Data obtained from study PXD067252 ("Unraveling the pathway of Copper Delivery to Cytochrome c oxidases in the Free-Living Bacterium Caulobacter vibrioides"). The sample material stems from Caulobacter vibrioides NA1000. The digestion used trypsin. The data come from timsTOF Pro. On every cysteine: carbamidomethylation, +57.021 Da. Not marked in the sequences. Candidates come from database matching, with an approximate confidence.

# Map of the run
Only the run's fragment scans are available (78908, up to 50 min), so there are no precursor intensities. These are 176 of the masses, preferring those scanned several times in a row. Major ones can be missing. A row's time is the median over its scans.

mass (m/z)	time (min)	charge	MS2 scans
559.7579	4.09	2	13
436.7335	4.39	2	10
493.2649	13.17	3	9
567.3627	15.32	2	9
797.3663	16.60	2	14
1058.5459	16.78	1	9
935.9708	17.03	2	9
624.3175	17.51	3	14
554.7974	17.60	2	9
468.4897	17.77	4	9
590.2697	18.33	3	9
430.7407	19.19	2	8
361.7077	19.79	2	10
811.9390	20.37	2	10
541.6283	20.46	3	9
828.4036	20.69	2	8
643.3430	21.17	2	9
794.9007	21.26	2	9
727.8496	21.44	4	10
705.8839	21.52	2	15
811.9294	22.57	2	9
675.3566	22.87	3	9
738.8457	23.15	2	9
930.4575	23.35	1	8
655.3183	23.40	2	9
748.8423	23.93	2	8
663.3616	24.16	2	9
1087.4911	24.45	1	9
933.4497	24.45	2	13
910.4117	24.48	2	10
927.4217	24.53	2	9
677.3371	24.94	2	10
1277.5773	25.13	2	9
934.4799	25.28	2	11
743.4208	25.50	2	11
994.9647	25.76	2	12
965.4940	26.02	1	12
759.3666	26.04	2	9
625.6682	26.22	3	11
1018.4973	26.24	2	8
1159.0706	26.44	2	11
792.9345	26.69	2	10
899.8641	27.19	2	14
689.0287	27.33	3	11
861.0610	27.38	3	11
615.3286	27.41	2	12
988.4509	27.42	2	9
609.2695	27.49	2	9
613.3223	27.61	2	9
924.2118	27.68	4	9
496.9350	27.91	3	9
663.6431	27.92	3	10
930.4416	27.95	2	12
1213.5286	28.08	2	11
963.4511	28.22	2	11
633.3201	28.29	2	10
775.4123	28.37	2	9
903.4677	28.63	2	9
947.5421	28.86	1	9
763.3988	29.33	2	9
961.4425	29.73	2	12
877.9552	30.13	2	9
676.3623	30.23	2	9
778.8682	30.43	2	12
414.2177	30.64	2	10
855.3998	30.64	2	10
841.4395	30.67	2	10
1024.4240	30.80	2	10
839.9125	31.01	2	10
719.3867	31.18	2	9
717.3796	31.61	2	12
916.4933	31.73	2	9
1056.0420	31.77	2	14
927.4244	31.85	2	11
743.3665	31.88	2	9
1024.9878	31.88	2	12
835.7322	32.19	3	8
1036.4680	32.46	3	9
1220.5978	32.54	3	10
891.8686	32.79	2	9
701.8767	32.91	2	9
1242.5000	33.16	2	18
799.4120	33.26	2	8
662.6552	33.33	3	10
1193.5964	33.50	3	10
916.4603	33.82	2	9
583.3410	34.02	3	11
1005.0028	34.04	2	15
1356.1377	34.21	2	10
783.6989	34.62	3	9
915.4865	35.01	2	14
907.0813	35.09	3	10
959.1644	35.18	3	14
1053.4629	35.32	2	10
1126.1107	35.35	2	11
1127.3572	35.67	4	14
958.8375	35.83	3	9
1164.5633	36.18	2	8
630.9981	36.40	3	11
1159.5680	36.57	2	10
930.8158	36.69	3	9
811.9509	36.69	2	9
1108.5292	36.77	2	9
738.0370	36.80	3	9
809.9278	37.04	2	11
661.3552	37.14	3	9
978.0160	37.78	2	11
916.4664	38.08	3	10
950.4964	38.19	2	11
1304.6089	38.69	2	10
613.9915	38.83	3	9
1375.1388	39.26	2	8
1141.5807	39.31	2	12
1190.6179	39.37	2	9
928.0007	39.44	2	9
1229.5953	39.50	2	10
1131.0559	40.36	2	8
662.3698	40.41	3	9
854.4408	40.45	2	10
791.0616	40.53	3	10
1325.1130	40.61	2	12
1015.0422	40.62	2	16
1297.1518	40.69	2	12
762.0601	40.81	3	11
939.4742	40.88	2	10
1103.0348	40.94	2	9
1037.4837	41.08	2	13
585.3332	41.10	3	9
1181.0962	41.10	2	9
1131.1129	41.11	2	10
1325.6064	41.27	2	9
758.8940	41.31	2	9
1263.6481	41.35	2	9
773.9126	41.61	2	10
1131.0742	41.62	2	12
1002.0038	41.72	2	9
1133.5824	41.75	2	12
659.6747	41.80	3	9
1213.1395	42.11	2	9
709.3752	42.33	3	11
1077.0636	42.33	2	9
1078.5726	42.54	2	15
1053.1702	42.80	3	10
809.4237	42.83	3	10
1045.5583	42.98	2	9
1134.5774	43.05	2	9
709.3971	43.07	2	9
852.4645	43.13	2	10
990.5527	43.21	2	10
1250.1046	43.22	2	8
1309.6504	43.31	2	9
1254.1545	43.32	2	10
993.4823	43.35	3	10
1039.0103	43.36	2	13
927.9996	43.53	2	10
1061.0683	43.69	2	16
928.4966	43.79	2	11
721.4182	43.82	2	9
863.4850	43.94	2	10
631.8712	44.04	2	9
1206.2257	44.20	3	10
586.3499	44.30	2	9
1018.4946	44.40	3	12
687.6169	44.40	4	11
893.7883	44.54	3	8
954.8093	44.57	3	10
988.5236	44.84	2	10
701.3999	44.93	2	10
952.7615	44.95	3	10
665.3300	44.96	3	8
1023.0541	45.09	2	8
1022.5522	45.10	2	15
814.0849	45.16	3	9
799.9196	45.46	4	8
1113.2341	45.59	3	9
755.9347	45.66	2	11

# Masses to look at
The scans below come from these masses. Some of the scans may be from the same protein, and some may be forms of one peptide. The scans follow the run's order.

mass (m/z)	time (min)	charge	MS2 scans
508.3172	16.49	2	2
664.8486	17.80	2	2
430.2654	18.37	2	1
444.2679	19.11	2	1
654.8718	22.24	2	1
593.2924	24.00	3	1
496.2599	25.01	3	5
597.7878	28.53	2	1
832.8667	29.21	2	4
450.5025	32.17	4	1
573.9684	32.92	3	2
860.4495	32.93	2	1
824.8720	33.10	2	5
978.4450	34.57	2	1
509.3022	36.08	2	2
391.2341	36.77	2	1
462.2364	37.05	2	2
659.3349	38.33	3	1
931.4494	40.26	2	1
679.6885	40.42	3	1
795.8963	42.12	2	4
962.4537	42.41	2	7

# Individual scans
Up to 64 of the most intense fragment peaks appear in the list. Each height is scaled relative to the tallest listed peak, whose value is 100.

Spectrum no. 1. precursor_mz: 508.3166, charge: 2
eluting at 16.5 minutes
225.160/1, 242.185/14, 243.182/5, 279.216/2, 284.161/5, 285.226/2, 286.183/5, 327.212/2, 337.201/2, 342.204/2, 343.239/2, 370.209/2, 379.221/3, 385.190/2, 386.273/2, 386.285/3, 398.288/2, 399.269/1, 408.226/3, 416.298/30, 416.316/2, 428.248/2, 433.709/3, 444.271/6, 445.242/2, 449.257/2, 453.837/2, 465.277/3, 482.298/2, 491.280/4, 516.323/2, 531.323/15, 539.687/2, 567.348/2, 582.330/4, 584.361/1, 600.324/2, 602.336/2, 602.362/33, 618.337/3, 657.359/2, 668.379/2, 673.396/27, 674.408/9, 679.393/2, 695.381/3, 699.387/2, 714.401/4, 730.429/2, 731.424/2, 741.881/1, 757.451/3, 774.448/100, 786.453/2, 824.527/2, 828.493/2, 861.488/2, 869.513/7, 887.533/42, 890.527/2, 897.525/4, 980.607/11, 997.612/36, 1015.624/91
Matched peaks:
416.30	y3
531.32	y4
602.36	y5
673.40	y6
337.20	y6++
774.45	y7
887.53	y8
444.27	y8++
242.19	b2
343.24	b3
600.32	b6
286.18	y2-NH3
398.29	y3-H2O
399.27	y3-NH3
584.36	y5-H2O
869.51	y8-H2O
225.16	b2-NH3
582.33	b6-H2O
1015.62	precursor
428.25	internal-ADLK
Best hit: KLTAADLKR (prob. 99%)
Source protein: UPF0246 protein CCNA_03496 (CCNA_03496, B8H5B6)

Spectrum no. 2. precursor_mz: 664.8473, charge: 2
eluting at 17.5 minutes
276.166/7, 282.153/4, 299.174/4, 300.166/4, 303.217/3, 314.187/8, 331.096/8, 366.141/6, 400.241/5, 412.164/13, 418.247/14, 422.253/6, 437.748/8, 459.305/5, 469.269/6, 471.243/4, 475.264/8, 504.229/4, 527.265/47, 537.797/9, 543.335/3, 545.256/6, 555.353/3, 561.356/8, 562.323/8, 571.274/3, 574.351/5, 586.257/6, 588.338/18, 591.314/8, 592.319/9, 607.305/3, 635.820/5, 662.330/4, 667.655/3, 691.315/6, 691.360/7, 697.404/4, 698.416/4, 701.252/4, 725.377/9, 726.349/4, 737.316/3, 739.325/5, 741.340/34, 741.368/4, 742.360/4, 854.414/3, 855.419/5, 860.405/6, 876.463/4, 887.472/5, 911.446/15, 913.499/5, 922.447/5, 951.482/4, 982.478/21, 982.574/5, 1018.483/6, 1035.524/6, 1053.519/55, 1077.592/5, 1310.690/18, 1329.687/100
Matched peaks:
741.34	y5
854.41	y6
911.45	y7
982.48	y8
1053.52	y9
527.27	y9++
591.31	y10++
276.17	b2
418.25	b4
475.26	b5
1035.52	y9-H2O
400.24	b4-H2O
Best hit: FKAAGIHYEHR (prob. 99%)
Source protein: Isocitrate dehydrogenase [NADP] (CCNA_02607, A0A0H3C9I5)

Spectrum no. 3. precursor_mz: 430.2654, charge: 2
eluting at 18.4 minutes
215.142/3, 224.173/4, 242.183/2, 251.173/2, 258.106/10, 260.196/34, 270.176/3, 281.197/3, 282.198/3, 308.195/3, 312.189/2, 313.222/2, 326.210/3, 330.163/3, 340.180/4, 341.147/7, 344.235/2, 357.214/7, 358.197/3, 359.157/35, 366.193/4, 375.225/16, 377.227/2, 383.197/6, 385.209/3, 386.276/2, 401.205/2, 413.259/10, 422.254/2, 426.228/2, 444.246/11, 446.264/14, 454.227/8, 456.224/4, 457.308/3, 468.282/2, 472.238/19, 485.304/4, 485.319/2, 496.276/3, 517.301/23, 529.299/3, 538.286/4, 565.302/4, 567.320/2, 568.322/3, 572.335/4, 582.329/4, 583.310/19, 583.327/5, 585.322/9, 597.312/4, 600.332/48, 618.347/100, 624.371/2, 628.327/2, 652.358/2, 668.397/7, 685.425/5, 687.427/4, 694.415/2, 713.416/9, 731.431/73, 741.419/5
Compared with scan 1, the neutral mass is about 156.10 Da lighter. Shared peaks include scan 1's b2 and b6. Moved by the same mass: that scan's y3 to 260.20 (y2 here), y4 to 375.23 (y3 here), y5 to 446.26 (y4 here), y6 to 517.30 (y5 here), y7 to 618.35 (y6 here).
Matched peaks:
260.20	y2
375.23	y3
446.26	y4
517.30	y5
618.35	y6
731.43	y7
242.18	b2
485.30	b5
600.33	b6
713.42	b7
357.21	b7++
358.20	y3-NH3
224.17	b2-H2O
326.21	b3-NH3
468.28	b5-NH3
582.33	b6-H2O
583.31	b6-NH3
685.43	a7
258.11	internal-AAD
359.16	internal-TAAD
Best hit: KLTAADLK (prob. 99%)
Source protein: UPF0246 protein CCNA_03496 (CCNA_03496, B8H5B6)

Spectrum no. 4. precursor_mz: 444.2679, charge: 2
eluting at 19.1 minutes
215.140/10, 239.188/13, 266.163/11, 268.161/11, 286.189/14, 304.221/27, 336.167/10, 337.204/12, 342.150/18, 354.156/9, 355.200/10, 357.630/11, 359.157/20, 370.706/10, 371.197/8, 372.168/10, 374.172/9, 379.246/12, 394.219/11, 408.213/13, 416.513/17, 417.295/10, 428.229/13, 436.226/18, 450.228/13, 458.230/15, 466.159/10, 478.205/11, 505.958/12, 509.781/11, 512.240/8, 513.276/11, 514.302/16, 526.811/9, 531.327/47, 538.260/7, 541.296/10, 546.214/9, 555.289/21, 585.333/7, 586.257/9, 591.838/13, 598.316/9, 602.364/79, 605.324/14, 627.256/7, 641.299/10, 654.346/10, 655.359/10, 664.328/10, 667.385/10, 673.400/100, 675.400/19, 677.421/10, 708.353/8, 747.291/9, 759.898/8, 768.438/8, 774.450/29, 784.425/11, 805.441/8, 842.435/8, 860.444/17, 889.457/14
Compared with scan 1, this peptide measures about 128.10 Da lighter. Shared peaks include scan 1's y4, y5, y6, y6++ and y7. Moved by the same mass: scan 1's b3 to 215.14 (b2 here).
Matched peaks:
531.33	y4
602.36	y5
673.40	y6
337.20	y6++
774.45	y7
215.14	b2
286.19	y2-NH3
514.30	y4-NH3
359.16	internal-TAAD
371.20	internal-AADL
Best hit: LTAADLKR (prob. 99%)
Source protein: UPF0246 protein CCNA_03496 (CCNA_03496, B8H5B6)

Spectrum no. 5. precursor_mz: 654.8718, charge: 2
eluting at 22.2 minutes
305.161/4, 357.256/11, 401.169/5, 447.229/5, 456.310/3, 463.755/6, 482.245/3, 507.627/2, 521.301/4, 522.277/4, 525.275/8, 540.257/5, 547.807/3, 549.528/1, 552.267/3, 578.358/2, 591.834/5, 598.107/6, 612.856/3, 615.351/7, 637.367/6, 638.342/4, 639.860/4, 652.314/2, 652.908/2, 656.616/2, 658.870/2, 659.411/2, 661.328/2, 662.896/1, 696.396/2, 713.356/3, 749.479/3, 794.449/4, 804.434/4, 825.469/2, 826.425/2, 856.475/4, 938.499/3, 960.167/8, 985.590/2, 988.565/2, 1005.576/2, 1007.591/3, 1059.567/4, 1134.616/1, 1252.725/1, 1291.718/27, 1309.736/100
Matched peaks: no assignments
Best hit: unidentified

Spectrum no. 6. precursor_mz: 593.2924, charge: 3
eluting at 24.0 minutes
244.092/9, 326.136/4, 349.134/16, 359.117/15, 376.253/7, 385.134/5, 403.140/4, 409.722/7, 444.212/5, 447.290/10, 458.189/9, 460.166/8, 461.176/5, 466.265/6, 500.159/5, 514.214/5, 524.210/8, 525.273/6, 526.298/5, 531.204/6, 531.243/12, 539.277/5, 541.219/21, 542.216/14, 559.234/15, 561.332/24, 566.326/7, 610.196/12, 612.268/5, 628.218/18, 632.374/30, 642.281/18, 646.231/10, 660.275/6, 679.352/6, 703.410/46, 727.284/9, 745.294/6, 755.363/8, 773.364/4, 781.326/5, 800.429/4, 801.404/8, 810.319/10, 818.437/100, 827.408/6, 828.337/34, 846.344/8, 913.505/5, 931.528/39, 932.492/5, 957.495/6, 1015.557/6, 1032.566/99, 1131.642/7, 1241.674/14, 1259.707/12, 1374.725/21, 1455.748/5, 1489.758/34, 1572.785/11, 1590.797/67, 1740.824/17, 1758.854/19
Matched peaks:
561.33	y5
632.37	y6
458.19	b4
326.14	b3-H2O
Best hit: LDDNQDLANFAATLEK (prob. 60%); anything else (prob. 40%)
Source protein: Isocitrate dehydrogenase [NADP] (CCNA_02607, A0A0H3C9I5), if the peptide is right

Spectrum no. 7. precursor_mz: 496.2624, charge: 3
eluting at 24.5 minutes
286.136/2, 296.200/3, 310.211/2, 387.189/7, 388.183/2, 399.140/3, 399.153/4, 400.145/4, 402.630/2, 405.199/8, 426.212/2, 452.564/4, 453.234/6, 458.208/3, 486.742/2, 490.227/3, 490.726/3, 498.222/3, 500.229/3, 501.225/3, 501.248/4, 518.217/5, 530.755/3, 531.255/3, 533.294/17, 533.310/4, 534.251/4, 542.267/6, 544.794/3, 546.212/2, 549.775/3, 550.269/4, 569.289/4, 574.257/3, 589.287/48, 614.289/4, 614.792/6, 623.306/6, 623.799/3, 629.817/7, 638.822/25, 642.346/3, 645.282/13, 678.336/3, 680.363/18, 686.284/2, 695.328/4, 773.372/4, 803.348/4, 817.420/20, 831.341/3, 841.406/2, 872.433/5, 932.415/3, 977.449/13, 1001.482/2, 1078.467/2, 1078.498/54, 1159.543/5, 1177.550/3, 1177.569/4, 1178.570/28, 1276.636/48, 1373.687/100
Matched peaks:
405.20	y3
533.29	y4
680.36	y5
817.42	y6
977.45	y7
1078.50	y8
1177.57	y9
589.29	y9++
1276.64	y10
638.82	y10++
1373.69	y11
310.21	b3
387.19	y3-H2O
629.82	y10-H2O++
678.34	y11-H2O++
546.21	internal-TCHF
Best hit: LPVVTCHFKEEK (prob. 99%)
Source protein: UPF0246 protein CCNA_03496 (CCNA_03496, B8H5B6)

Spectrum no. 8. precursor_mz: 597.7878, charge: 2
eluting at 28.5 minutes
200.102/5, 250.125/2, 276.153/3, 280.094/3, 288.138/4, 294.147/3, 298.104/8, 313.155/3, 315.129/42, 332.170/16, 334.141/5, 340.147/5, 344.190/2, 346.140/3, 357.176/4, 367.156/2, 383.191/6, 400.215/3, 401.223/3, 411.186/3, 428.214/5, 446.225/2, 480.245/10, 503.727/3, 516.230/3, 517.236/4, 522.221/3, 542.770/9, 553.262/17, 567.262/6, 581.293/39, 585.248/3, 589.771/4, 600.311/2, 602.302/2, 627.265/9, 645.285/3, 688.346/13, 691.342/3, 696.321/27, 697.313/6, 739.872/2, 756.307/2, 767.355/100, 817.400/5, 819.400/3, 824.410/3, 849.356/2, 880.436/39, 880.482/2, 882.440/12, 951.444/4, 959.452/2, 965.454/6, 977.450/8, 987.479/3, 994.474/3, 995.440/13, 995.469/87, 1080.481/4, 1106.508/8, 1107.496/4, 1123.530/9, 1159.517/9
Matched peaks:
276.15	y2
480.25	y4
581.29	y5
696.32	y6
767.36	y7
880.44	y8
995.47	y9
1123.53	y10
200.10	b2
315.13	b3
428.21	b4
340.15	y6-NH3++
977.45	y9-H2O
1106.51	y10-NH3
553.26	y10-H2O++
298.10	b3-NH3
411.19	b4-NH3
697.31	b7-H2O
400.22	a4
334.14	internal-FGE
357.18	internal-QDL
Best hit: AQDLADTFGEK (prob. 99%)
Source protein: Shikimate dehydrogenase (NADP(+)) (aroE, B8GWW0)

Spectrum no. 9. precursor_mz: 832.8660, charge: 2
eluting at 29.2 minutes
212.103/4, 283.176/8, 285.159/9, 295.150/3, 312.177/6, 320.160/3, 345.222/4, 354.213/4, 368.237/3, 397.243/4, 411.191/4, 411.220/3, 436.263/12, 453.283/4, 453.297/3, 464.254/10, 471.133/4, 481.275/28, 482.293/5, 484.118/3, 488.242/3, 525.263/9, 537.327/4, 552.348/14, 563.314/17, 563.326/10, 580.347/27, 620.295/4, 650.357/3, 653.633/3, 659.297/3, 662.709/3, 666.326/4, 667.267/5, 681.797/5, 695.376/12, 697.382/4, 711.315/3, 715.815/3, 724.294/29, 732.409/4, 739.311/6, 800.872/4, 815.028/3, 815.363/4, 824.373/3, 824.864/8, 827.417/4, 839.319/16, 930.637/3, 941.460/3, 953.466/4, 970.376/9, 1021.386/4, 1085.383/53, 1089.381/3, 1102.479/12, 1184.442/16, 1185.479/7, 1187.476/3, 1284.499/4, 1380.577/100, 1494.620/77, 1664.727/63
Matched peaks:
667.27	y5
724.29	y6
839.32	y7
970.38	y8
1085.38	y9
1184.44	y10
1380.58	y12
1494.62	y13
285.16	b3
481.28	b5
580.35	b6
695.38	b7
1021.39	y9-CH4SO
681.80	y12-H2O++
739.31	y13-NH3++
464.25	b5-NH3
563.31	b6-NH3
453.28	a5
552.35	a6
800.87	precursor-CH4SO++
1664.73	precursor
212.10	internal-NP
Best hit: VANPVVDMDGDEM(ox)TR (prob. 99%)
Source protein: Isocitrate dehydrogenase [NADP] (CCNA_02607, A0A0H3C9I5)

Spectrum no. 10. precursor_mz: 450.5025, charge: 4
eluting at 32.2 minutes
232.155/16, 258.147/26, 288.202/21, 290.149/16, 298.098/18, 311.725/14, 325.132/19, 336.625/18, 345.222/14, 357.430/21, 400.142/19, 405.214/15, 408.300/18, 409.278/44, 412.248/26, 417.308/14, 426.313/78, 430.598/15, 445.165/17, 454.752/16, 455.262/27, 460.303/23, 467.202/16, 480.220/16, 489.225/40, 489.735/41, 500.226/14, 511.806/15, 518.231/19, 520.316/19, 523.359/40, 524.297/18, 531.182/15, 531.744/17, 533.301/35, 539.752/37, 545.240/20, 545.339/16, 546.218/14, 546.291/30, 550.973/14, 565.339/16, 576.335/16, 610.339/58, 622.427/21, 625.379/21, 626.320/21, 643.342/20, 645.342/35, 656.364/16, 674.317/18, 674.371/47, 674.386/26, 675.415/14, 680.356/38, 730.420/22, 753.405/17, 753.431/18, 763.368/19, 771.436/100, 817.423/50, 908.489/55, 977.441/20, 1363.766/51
Relative to scan 7, this peptide measures about 312.22 Da heavier. Recurring here: scan 7's y4, y5, y6 and y7. Shifted by that mass: scan 7's b3 to 622.43 (b6 here).
Matched peaks:
533.30	y4
680.36	y5
817.42	y6
977.44	y7
489.23	y7++
539.75	y8++
426.31	b4
523.36	b5
622.43	b6
258.15	y2-H2O
480.22	y7-H2O++
408.30	b4-H2O
409.28	b4-NH3
753.43	b13-H2O++
405.21	internal-FKE
445.17	internal-CHF
Best hit: ALKLPVVTCHFKEEK (prob. 99%)
Source protein: UPF0246 protein CCNA_03496 (CCNA_03496, B8H5B6)
Further peaks fit a co-eluting peptide: FGDIDVLKHPEELRK/4 at m/z 449.75, with y4 545.34, y5 674.39, y6 771.44, y7 908.49, y11 1363.77

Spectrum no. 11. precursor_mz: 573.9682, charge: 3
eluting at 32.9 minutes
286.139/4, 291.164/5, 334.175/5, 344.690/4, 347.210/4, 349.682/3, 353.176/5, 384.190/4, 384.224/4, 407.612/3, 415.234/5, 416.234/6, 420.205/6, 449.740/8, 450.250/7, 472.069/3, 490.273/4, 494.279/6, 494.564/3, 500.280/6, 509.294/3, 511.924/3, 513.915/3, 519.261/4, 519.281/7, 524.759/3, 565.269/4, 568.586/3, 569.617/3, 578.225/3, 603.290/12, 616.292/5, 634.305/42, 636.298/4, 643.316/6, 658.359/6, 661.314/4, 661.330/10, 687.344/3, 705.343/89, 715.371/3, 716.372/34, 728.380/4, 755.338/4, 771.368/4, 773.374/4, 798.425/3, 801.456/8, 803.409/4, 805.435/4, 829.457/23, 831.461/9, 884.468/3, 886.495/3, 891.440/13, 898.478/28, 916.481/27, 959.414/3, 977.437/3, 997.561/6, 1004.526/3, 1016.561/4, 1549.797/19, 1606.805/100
Matched peaks:
291.16	y3
420.21	y4
519.28	y5
634.31	y6
705.34	y7
353.18	y7++
891.44	y9
1004.53	y10
1549.80	y14
1606.81	y15
334.18	b3
490.27	b4
716.37	b6
829.46	b7
415.23	b7++
916.48	b8
715.37	b13++
616.29	y6-H2O
687.34	y7-H2O
349.68	b6-H2O++
898.48	b8-H2O
449.74	b8-H2O++
997.56	b9-H2O
801.46	a7
286.14	internal-VAD
Best hit: IGYRPEISVADVESGK (prob. 99%)
Source protein: Zinc dependent phospholipase C/S1-P1 nuclease-family protein (CCNA_01183, A0A0H3C6P5)

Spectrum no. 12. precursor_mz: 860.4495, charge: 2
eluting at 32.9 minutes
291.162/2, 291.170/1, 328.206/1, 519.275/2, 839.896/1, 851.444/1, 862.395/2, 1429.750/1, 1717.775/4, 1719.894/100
Matched peaks:
291.17	y3
519.28	y5
1429.75	b13
851.44	precursor-H2O++
1719.89	precursor
Best hit: IGYRPEISVADVESGK (prob. 60%); anything else (prob. 40%)
Source protein: Zinc dependent phospholipase C/S1-P1 nuclease-family protein (CCNA_01183, A0A0H3C6P5), if the peptide is right

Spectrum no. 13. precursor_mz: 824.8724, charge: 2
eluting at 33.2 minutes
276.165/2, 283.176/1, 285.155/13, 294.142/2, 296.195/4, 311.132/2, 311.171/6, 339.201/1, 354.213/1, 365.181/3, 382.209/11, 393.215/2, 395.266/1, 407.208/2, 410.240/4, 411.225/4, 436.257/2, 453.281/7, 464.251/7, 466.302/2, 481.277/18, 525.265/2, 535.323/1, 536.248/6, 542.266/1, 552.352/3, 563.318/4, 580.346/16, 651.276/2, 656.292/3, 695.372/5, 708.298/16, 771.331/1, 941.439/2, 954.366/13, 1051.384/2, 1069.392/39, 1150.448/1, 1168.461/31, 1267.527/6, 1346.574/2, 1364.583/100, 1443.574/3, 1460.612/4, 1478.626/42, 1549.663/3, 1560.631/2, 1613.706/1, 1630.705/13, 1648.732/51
Relative to scan 9, the neutral mass is about 15.99 Da lighter. Shared peaks include that scan's b3, b5, b6 and b7. Moved by the same mass: scan 9's y5 to 651.28, y6 to 708.30, y9 to 1069.39, y10 to 1168.46, y12 to 1364.58.
Matched peaks:
276.17	y2
407.21	y3
536.25	y4
651.28	y5
708.30	y6
954.37	y8
1069.39	y9
1168.46	y10
1267.53	y11
1364.58	y12
1478.63	y13
1549.66	y14
285.16	b3
382.21	b4
481.28	b5
580.35	b6
695.37	b7
941.44	b9
1051.38	y9-H2O
1150.45	y10-H2O
1346.57	y12-H2O
1460.61	y13-H2O
365.18	b4-NH3
464.25	b5-NH3
563.32	b6-NH3
354.21	a4
453.28	a5
552.35	a6
1648.73	precursor
296.20	internal-PVV
311.17	internal-NPV
410.24	internal-NPVV
411.23	internal-PVVD
542.27	internal-PVVDM
Best hit: VANPVVDMDGDEMTR (prob. 99%)
Source protein: Isocitrate dehydrogenase [NADP] (CCNA_02607, A0A0H3C9I5)

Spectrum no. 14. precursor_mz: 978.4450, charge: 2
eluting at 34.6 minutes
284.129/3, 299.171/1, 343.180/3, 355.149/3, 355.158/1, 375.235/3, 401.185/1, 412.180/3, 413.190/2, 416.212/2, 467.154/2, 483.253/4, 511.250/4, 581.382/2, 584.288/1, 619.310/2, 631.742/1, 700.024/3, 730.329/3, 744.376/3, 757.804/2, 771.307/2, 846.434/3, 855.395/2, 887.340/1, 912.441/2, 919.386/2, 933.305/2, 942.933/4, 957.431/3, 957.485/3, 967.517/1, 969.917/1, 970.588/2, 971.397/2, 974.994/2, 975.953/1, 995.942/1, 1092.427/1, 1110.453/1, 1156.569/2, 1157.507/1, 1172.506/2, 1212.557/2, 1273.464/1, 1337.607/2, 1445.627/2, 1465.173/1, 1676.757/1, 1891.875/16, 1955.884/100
Matched peaks:
375.24	y3
619.31	y5
846.43	y7
1445.63	y12
942.93	y17++
284.13	b3
355.16	b4
412.18	b5
511.25	b6
1110.45	b11
1337.61	b13
483.25	a6
969.92	precursor-NH3++
1955.88	precursor
Best hit: APDAGVAM(ox)AM(ox)YNLDESIR (prob. 90%)
Source protein: Isocitrate dehydrogenase [NADP] (CCNA_02607, A0A0H3C9I5)

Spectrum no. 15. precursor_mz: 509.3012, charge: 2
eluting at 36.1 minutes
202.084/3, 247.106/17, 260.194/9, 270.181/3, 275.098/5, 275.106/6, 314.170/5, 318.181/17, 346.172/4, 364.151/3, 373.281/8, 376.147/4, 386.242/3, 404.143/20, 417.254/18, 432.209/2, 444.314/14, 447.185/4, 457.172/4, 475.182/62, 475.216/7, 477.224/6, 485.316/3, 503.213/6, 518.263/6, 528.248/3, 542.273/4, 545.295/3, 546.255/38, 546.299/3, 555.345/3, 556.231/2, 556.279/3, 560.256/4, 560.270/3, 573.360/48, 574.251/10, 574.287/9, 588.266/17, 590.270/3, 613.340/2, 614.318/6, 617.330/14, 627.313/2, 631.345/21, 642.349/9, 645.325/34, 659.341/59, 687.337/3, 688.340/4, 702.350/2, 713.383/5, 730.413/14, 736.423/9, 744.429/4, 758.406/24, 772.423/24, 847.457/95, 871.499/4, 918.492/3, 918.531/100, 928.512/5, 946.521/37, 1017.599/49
Matched peaks:
260.19	y2
373.28	y3
918.53	y9
645.33	b7
758.41	b8
871.50	b9
627.31	b7-H2O
617.33	a7
730.41	a8
1017.60	precursor
Best hit: VATSTQGLIK (prob. 85%); anything else (prob. 15%)
Source protein: Iron transporter (B7Z12_21795, A0A258CP80)

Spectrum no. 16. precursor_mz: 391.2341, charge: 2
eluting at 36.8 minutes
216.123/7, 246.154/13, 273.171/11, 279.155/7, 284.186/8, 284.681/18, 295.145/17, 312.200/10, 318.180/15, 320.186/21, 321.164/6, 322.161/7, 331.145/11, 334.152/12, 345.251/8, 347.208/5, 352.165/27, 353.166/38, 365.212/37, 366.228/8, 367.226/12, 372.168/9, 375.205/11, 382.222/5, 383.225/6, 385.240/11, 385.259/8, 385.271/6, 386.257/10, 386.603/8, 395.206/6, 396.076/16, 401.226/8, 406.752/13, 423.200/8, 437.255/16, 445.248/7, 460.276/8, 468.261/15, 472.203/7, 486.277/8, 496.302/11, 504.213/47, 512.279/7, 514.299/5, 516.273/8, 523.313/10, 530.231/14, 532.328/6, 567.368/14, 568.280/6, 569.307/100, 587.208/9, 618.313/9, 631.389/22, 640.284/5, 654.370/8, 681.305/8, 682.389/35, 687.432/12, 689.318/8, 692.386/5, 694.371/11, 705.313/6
Matched peaks:
365.21	y3
512.28	y4
569.31	y5
682.39	y6
347.21	y3-H2O
382.22	precursor-H2O++
318.18	internal-LGF
352.17	internal-GFF
423.20	internal-GFFA
Best hit: VLGFFAK (prob. 95%)
Source protein: UPF0246 protein CCNA_03496 (CCNA_03496, B8H5B6)

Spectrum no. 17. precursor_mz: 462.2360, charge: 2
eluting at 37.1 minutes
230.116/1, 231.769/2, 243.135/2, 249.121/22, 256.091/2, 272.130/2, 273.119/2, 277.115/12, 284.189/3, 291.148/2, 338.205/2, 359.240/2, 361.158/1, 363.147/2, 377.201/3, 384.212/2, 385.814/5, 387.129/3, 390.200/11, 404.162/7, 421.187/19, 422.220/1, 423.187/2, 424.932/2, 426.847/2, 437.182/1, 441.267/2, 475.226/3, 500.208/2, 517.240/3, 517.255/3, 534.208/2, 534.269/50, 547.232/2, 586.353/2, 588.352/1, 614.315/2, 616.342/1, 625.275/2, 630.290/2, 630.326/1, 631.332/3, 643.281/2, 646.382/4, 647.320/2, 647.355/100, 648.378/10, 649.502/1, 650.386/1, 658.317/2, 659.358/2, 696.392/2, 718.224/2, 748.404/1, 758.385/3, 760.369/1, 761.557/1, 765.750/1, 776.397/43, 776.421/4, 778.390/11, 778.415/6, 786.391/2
Matched peaks:
421.19	y3
534.27	y4
647.36	y5
776.40	y6
277.12	b2
390.20	b3
273.12	y2-NH3
404.16	y3-NH3
517.24	y4-NH3
630.33	y5-NH3
758.39	y6-H2O
249.12	a2
243.14	internal-EL
Best hit: FELLMDR (prob. 99%)
Source protein: DNA polymerase III, delta' subunit (CCNA_01899, A0A0H3C919)

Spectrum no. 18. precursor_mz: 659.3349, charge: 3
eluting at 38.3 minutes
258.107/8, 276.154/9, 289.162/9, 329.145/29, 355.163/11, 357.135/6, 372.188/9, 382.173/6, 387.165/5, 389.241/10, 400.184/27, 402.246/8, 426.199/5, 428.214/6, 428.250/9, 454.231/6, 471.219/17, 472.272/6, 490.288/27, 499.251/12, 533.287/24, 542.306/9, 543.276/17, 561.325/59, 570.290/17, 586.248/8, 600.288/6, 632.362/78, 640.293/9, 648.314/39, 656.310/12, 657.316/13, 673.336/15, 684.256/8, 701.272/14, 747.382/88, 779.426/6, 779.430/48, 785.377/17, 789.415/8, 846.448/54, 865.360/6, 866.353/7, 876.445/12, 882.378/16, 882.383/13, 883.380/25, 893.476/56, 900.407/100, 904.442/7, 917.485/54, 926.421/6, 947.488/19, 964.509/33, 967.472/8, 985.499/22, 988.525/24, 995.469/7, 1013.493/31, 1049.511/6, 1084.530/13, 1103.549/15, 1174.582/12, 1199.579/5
Matched peaks:
276.15	y2
389.24	y3
490.29	y4
561.33	y5
632.36	y6
779.43	y7
893.48	y8
964.51	y9
428.25	b4
876.45	y8-NH3
947.49	y9-NH3
428.21	internal-QDLA
Best hit: AKLDNNQDLANFAATLEK (prob. 90%)
Source protein: a variant or close relative of Isocitrate dehydrogenase [NADP] (CCNA_02607, A0A0H3C9I5)
Further peaks fit a co-eluting peptide: AAADAAVVDMLGGR/2 at m/z 658.83, with y3 289.16, b4 329.15, b5 400.18, y4 402.25, b6 471.22, y5 533.29, b7 570.29, y6 648.31, y7 747.38, y8 846.45, y9 917.49, y10 988.53, y11 1103.55, y12 1174.58

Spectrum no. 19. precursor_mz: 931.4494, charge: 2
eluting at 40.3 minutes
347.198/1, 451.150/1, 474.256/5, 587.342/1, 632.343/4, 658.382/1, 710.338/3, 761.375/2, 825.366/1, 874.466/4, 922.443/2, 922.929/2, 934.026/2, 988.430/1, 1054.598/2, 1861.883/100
Matched peaks:
710.34	y6
825.37	y7
988.43	y8
632.34	b5
874.47	b7
922.44	precursor-H2O++
922.93	precursor-NH3++
1861.88	precursor
Best hit: KDIFQEIYDAEYAEK (prob. 90%)
Source protein: Isocitrate dehydrogenase [NADP] (CCNA_02607, A0A0H3C9I5)

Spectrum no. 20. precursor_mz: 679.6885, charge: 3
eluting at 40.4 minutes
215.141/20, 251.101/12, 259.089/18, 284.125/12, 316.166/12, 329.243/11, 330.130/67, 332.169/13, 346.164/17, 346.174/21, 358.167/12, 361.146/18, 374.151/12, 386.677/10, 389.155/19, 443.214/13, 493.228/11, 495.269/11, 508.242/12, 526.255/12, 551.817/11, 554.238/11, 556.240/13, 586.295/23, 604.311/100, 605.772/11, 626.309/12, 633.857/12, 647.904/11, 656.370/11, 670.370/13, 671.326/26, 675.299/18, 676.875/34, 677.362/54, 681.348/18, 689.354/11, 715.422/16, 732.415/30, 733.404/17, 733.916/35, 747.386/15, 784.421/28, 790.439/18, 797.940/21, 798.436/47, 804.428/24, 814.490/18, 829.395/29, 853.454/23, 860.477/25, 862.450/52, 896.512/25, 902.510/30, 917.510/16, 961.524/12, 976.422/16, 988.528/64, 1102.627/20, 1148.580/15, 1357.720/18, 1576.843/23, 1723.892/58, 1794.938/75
Matched peaks:
604.31	y6
732.42	y7
902.51	y9
495.27	y10++
1102.63	y11
551.82	y11++
676.88	y13++
733.40	y14++
797.94	y15++
1723.89	y16
862.45	y16++
1794.94	y17
443.21	b4
586.30	y6-H2O
1576.84	y15-H2O
853.45	y16-H2O++
554.24	b5-H2O
215.14	a2
330.13	internal-AEE
493.23	internal-EISY
Best hit: EIAEEISYLSGLKPMTGAK (prob. 99%)
Source protein: DUF2336 domain-containing protein (CCNA_00997, A0A0H3C584)

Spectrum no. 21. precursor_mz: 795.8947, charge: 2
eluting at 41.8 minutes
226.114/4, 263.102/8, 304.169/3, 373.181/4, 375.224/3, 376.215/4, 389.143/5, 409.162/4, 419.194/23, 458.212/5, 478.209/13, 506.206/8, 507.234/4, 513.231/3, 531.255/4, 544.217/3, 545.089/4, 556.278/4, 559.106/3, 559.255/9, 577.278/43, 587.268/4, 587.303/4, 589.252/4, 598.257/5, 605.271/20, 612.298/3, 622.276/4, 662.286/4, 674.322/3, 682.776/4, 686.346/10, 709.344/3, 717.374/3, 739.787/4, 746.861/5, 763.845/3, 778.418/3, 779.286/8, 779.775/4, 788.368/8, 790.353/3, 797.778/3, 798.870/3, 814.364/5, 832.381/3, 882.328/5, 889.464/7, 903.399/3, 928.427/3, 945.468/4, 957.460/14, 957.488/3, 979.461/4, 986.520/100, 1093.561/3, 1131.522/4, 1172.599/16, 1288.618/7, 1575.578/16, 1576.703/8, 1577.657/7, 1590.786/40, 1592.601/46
Matched peaks:
375.22	y3
717.37	y6
889.46	y8
986.52	y9
1172.60	y10
304.17	b3
419.19	b4
605.27	b5
709.34	y12-NH3++
587.27	b5-H2O
577.28	a5
1590.79	precursor
506.21	internal-GFDW
513.23	internal-PTANE
612.30	internal-PTANEV
Best hit: VGFDWPTANEVLDK (prob. 90%)
Source protein: Nucleoside triphosphate pyrophosphohydrolase (CCNA_01821, A0A0H3C8A3)

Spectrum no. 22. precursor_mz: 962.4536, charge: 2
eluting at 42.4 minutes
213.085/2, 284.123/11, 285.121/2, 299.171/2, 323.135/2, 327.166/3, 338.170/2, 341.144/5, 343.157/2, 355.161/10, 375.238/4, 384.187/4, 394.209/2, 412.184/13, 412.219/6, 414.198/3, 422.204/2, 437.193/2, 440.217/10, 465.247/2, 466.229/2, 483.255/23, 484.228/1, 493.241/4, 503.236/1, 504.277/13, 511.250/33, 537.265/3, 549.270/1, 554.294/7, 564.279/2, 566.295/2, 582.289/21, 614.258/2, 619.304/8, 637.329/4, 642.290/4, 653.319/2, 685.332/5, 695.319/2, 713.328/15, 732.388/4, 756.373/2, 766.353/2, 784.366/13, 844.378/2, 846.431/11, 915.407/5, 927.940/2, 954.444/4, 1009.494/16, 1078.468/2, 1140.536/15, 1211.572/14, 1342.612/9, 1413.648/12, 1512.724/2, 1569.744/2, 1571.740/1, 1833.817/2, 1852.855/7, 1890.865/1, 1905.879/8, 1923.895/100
Relative to scan 14, this peptide measures about 31.98 Da lighter. The peaks in common include that scan's b3, b4, b5, b6, y3, y5 and y7. Shifted by that mass: scan 14's b11 to 1078.47, y12 to 1413.65.
Matched peaks:
375.24	y3
504.28	y4
619.30	y5
732.39	y6
846.43	y7
1009.49	y8
1140.54	y9
1211.57	y10
1342.61	y11
1413.65	y12
1512.72	y13
1569.74	y14
1852.86	y17
284.12	b3
355.16	b4
412.18	b5
511.25	b6
582.29	b7
713.33	b8
784.37	b9
915.41	b10
1078.47	b11
493.24	b6-H2O
564.28	b7-H2O
695.32	b8-H2O
766.35	b9-H2O
327.17	a4
384.19	a5
483.26	a6
554.29	a7
685.33	a8
756.37	a9
1923.90	precursor
213.09	internal-PD
299.17	internal-AGVA
341.14	internal-PDAG
440.22	internal-PDAGV
Best hit: APDAGVAMAMYNLDESIR (prob. 99%)
Source protein: Isocitrate dehydrogenase [NADP] (CCNA_02607, A0A0H3C9I5)

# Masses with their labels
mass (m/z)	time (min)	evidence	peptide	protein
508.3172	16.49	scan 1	KLTAADLKR	CCNA_03496
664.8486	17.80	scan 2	FKAAGIHYEHR	Isocitrate dehydrogenase [NADP] (A0A0H3C9I5)
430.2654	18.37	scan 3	KLTAADLK	CCNA_03496
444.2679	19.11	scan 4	LTAADLKR	CCNA_03496
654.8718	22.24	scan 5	unknown	-
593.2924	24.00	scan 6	LDDNQDLANFAATLEK (uncertain)	Isocitrate dehydrogenase [NADP] (A0A0H3C9I5), if the peptide is right
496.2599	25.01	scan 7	LPVVTCHFKEEK	CCNA_03496
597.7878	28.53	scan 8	AQDLADTFGEK	aroE
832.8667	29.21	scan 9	VANPVVDMDGDEM(ox)TR	Isocitrate dehydrogenase [NADP] (A0A0H3C9I5)
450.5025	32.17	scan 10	ALKLPVVTCHFKEEK	CCNA_03496
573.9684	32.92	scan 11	IGYRPEISVADVESGK	Zinc dependent phospholipase C/S1-P1 nuclease-family protein (A0A0H3C6P5)
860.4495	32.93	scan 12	IGYRPEISVADVESGK (uncertain)	Zinc dependent phospholipase C/S1-P1 nuclease-family protein (A0A0H3C6P5), if the peptide is right
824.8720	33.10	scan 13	VANPVVDMDGDEMTR	Isocitrate dehydrogenase [NADP] (A0A0H3C9I5)
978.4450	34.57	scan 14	APDAGVAM(ox)AM(ox)YNLDESIR	Isocitrate dehydrogenase [NADP] (A0A0H3C9I5)
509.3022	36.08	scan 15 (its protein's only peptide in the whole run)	VATSTQGLIK	Iron transporter (A0A258CP80) (rests on one peptide)
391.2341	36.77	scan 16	VLGFFAK	CCNA_03496
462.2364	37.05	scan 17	FELLMDR	DNA polymerase III, delta' subunit (A0A0H3C919)
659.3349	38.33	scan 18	AKLDNNQDLANFAATLEK	a variant or close relative of Isocitrate dehydrogenase [NADP] (A0A0H3C9I5)
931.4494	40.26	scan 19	KDIFQEIYDAEYAEK	Isocitrate dehydrogenase [NADP] (A0A0H3C9I5)
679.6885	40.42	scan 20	EIAEEISYLSGLKPMTGAK	DUF2336 domain-containing protein (A0A0H3C584)
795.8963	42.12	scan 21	VGFDWPTANEVLDK	Nucleoside triphosphate pyrophosphohydrolase (A0A0H3C8A3)
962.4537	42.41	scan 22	APDAGVAMAMYNLDESIR	Isocitrate dehydrogenase [NADP] (A0A0H3C9I5)

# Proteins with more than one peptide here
- Scans 1, 3, 4, 7, 10 and 16: 6 peptides of UPF0246 protein CCNA_03496 (CCNA_03496, B8H5B6). These scans cover residues 40-48, 181-195 and 201-207 of its 255 residues.
- Scans 2, 9, 13, 14, 18, 19 and 22: 5 peptides of Isocitrate dehydrogenase [NADP] (CCNA_02607, A0A0H3C9I5) or of its close relatives. Scan 6 may belong here too.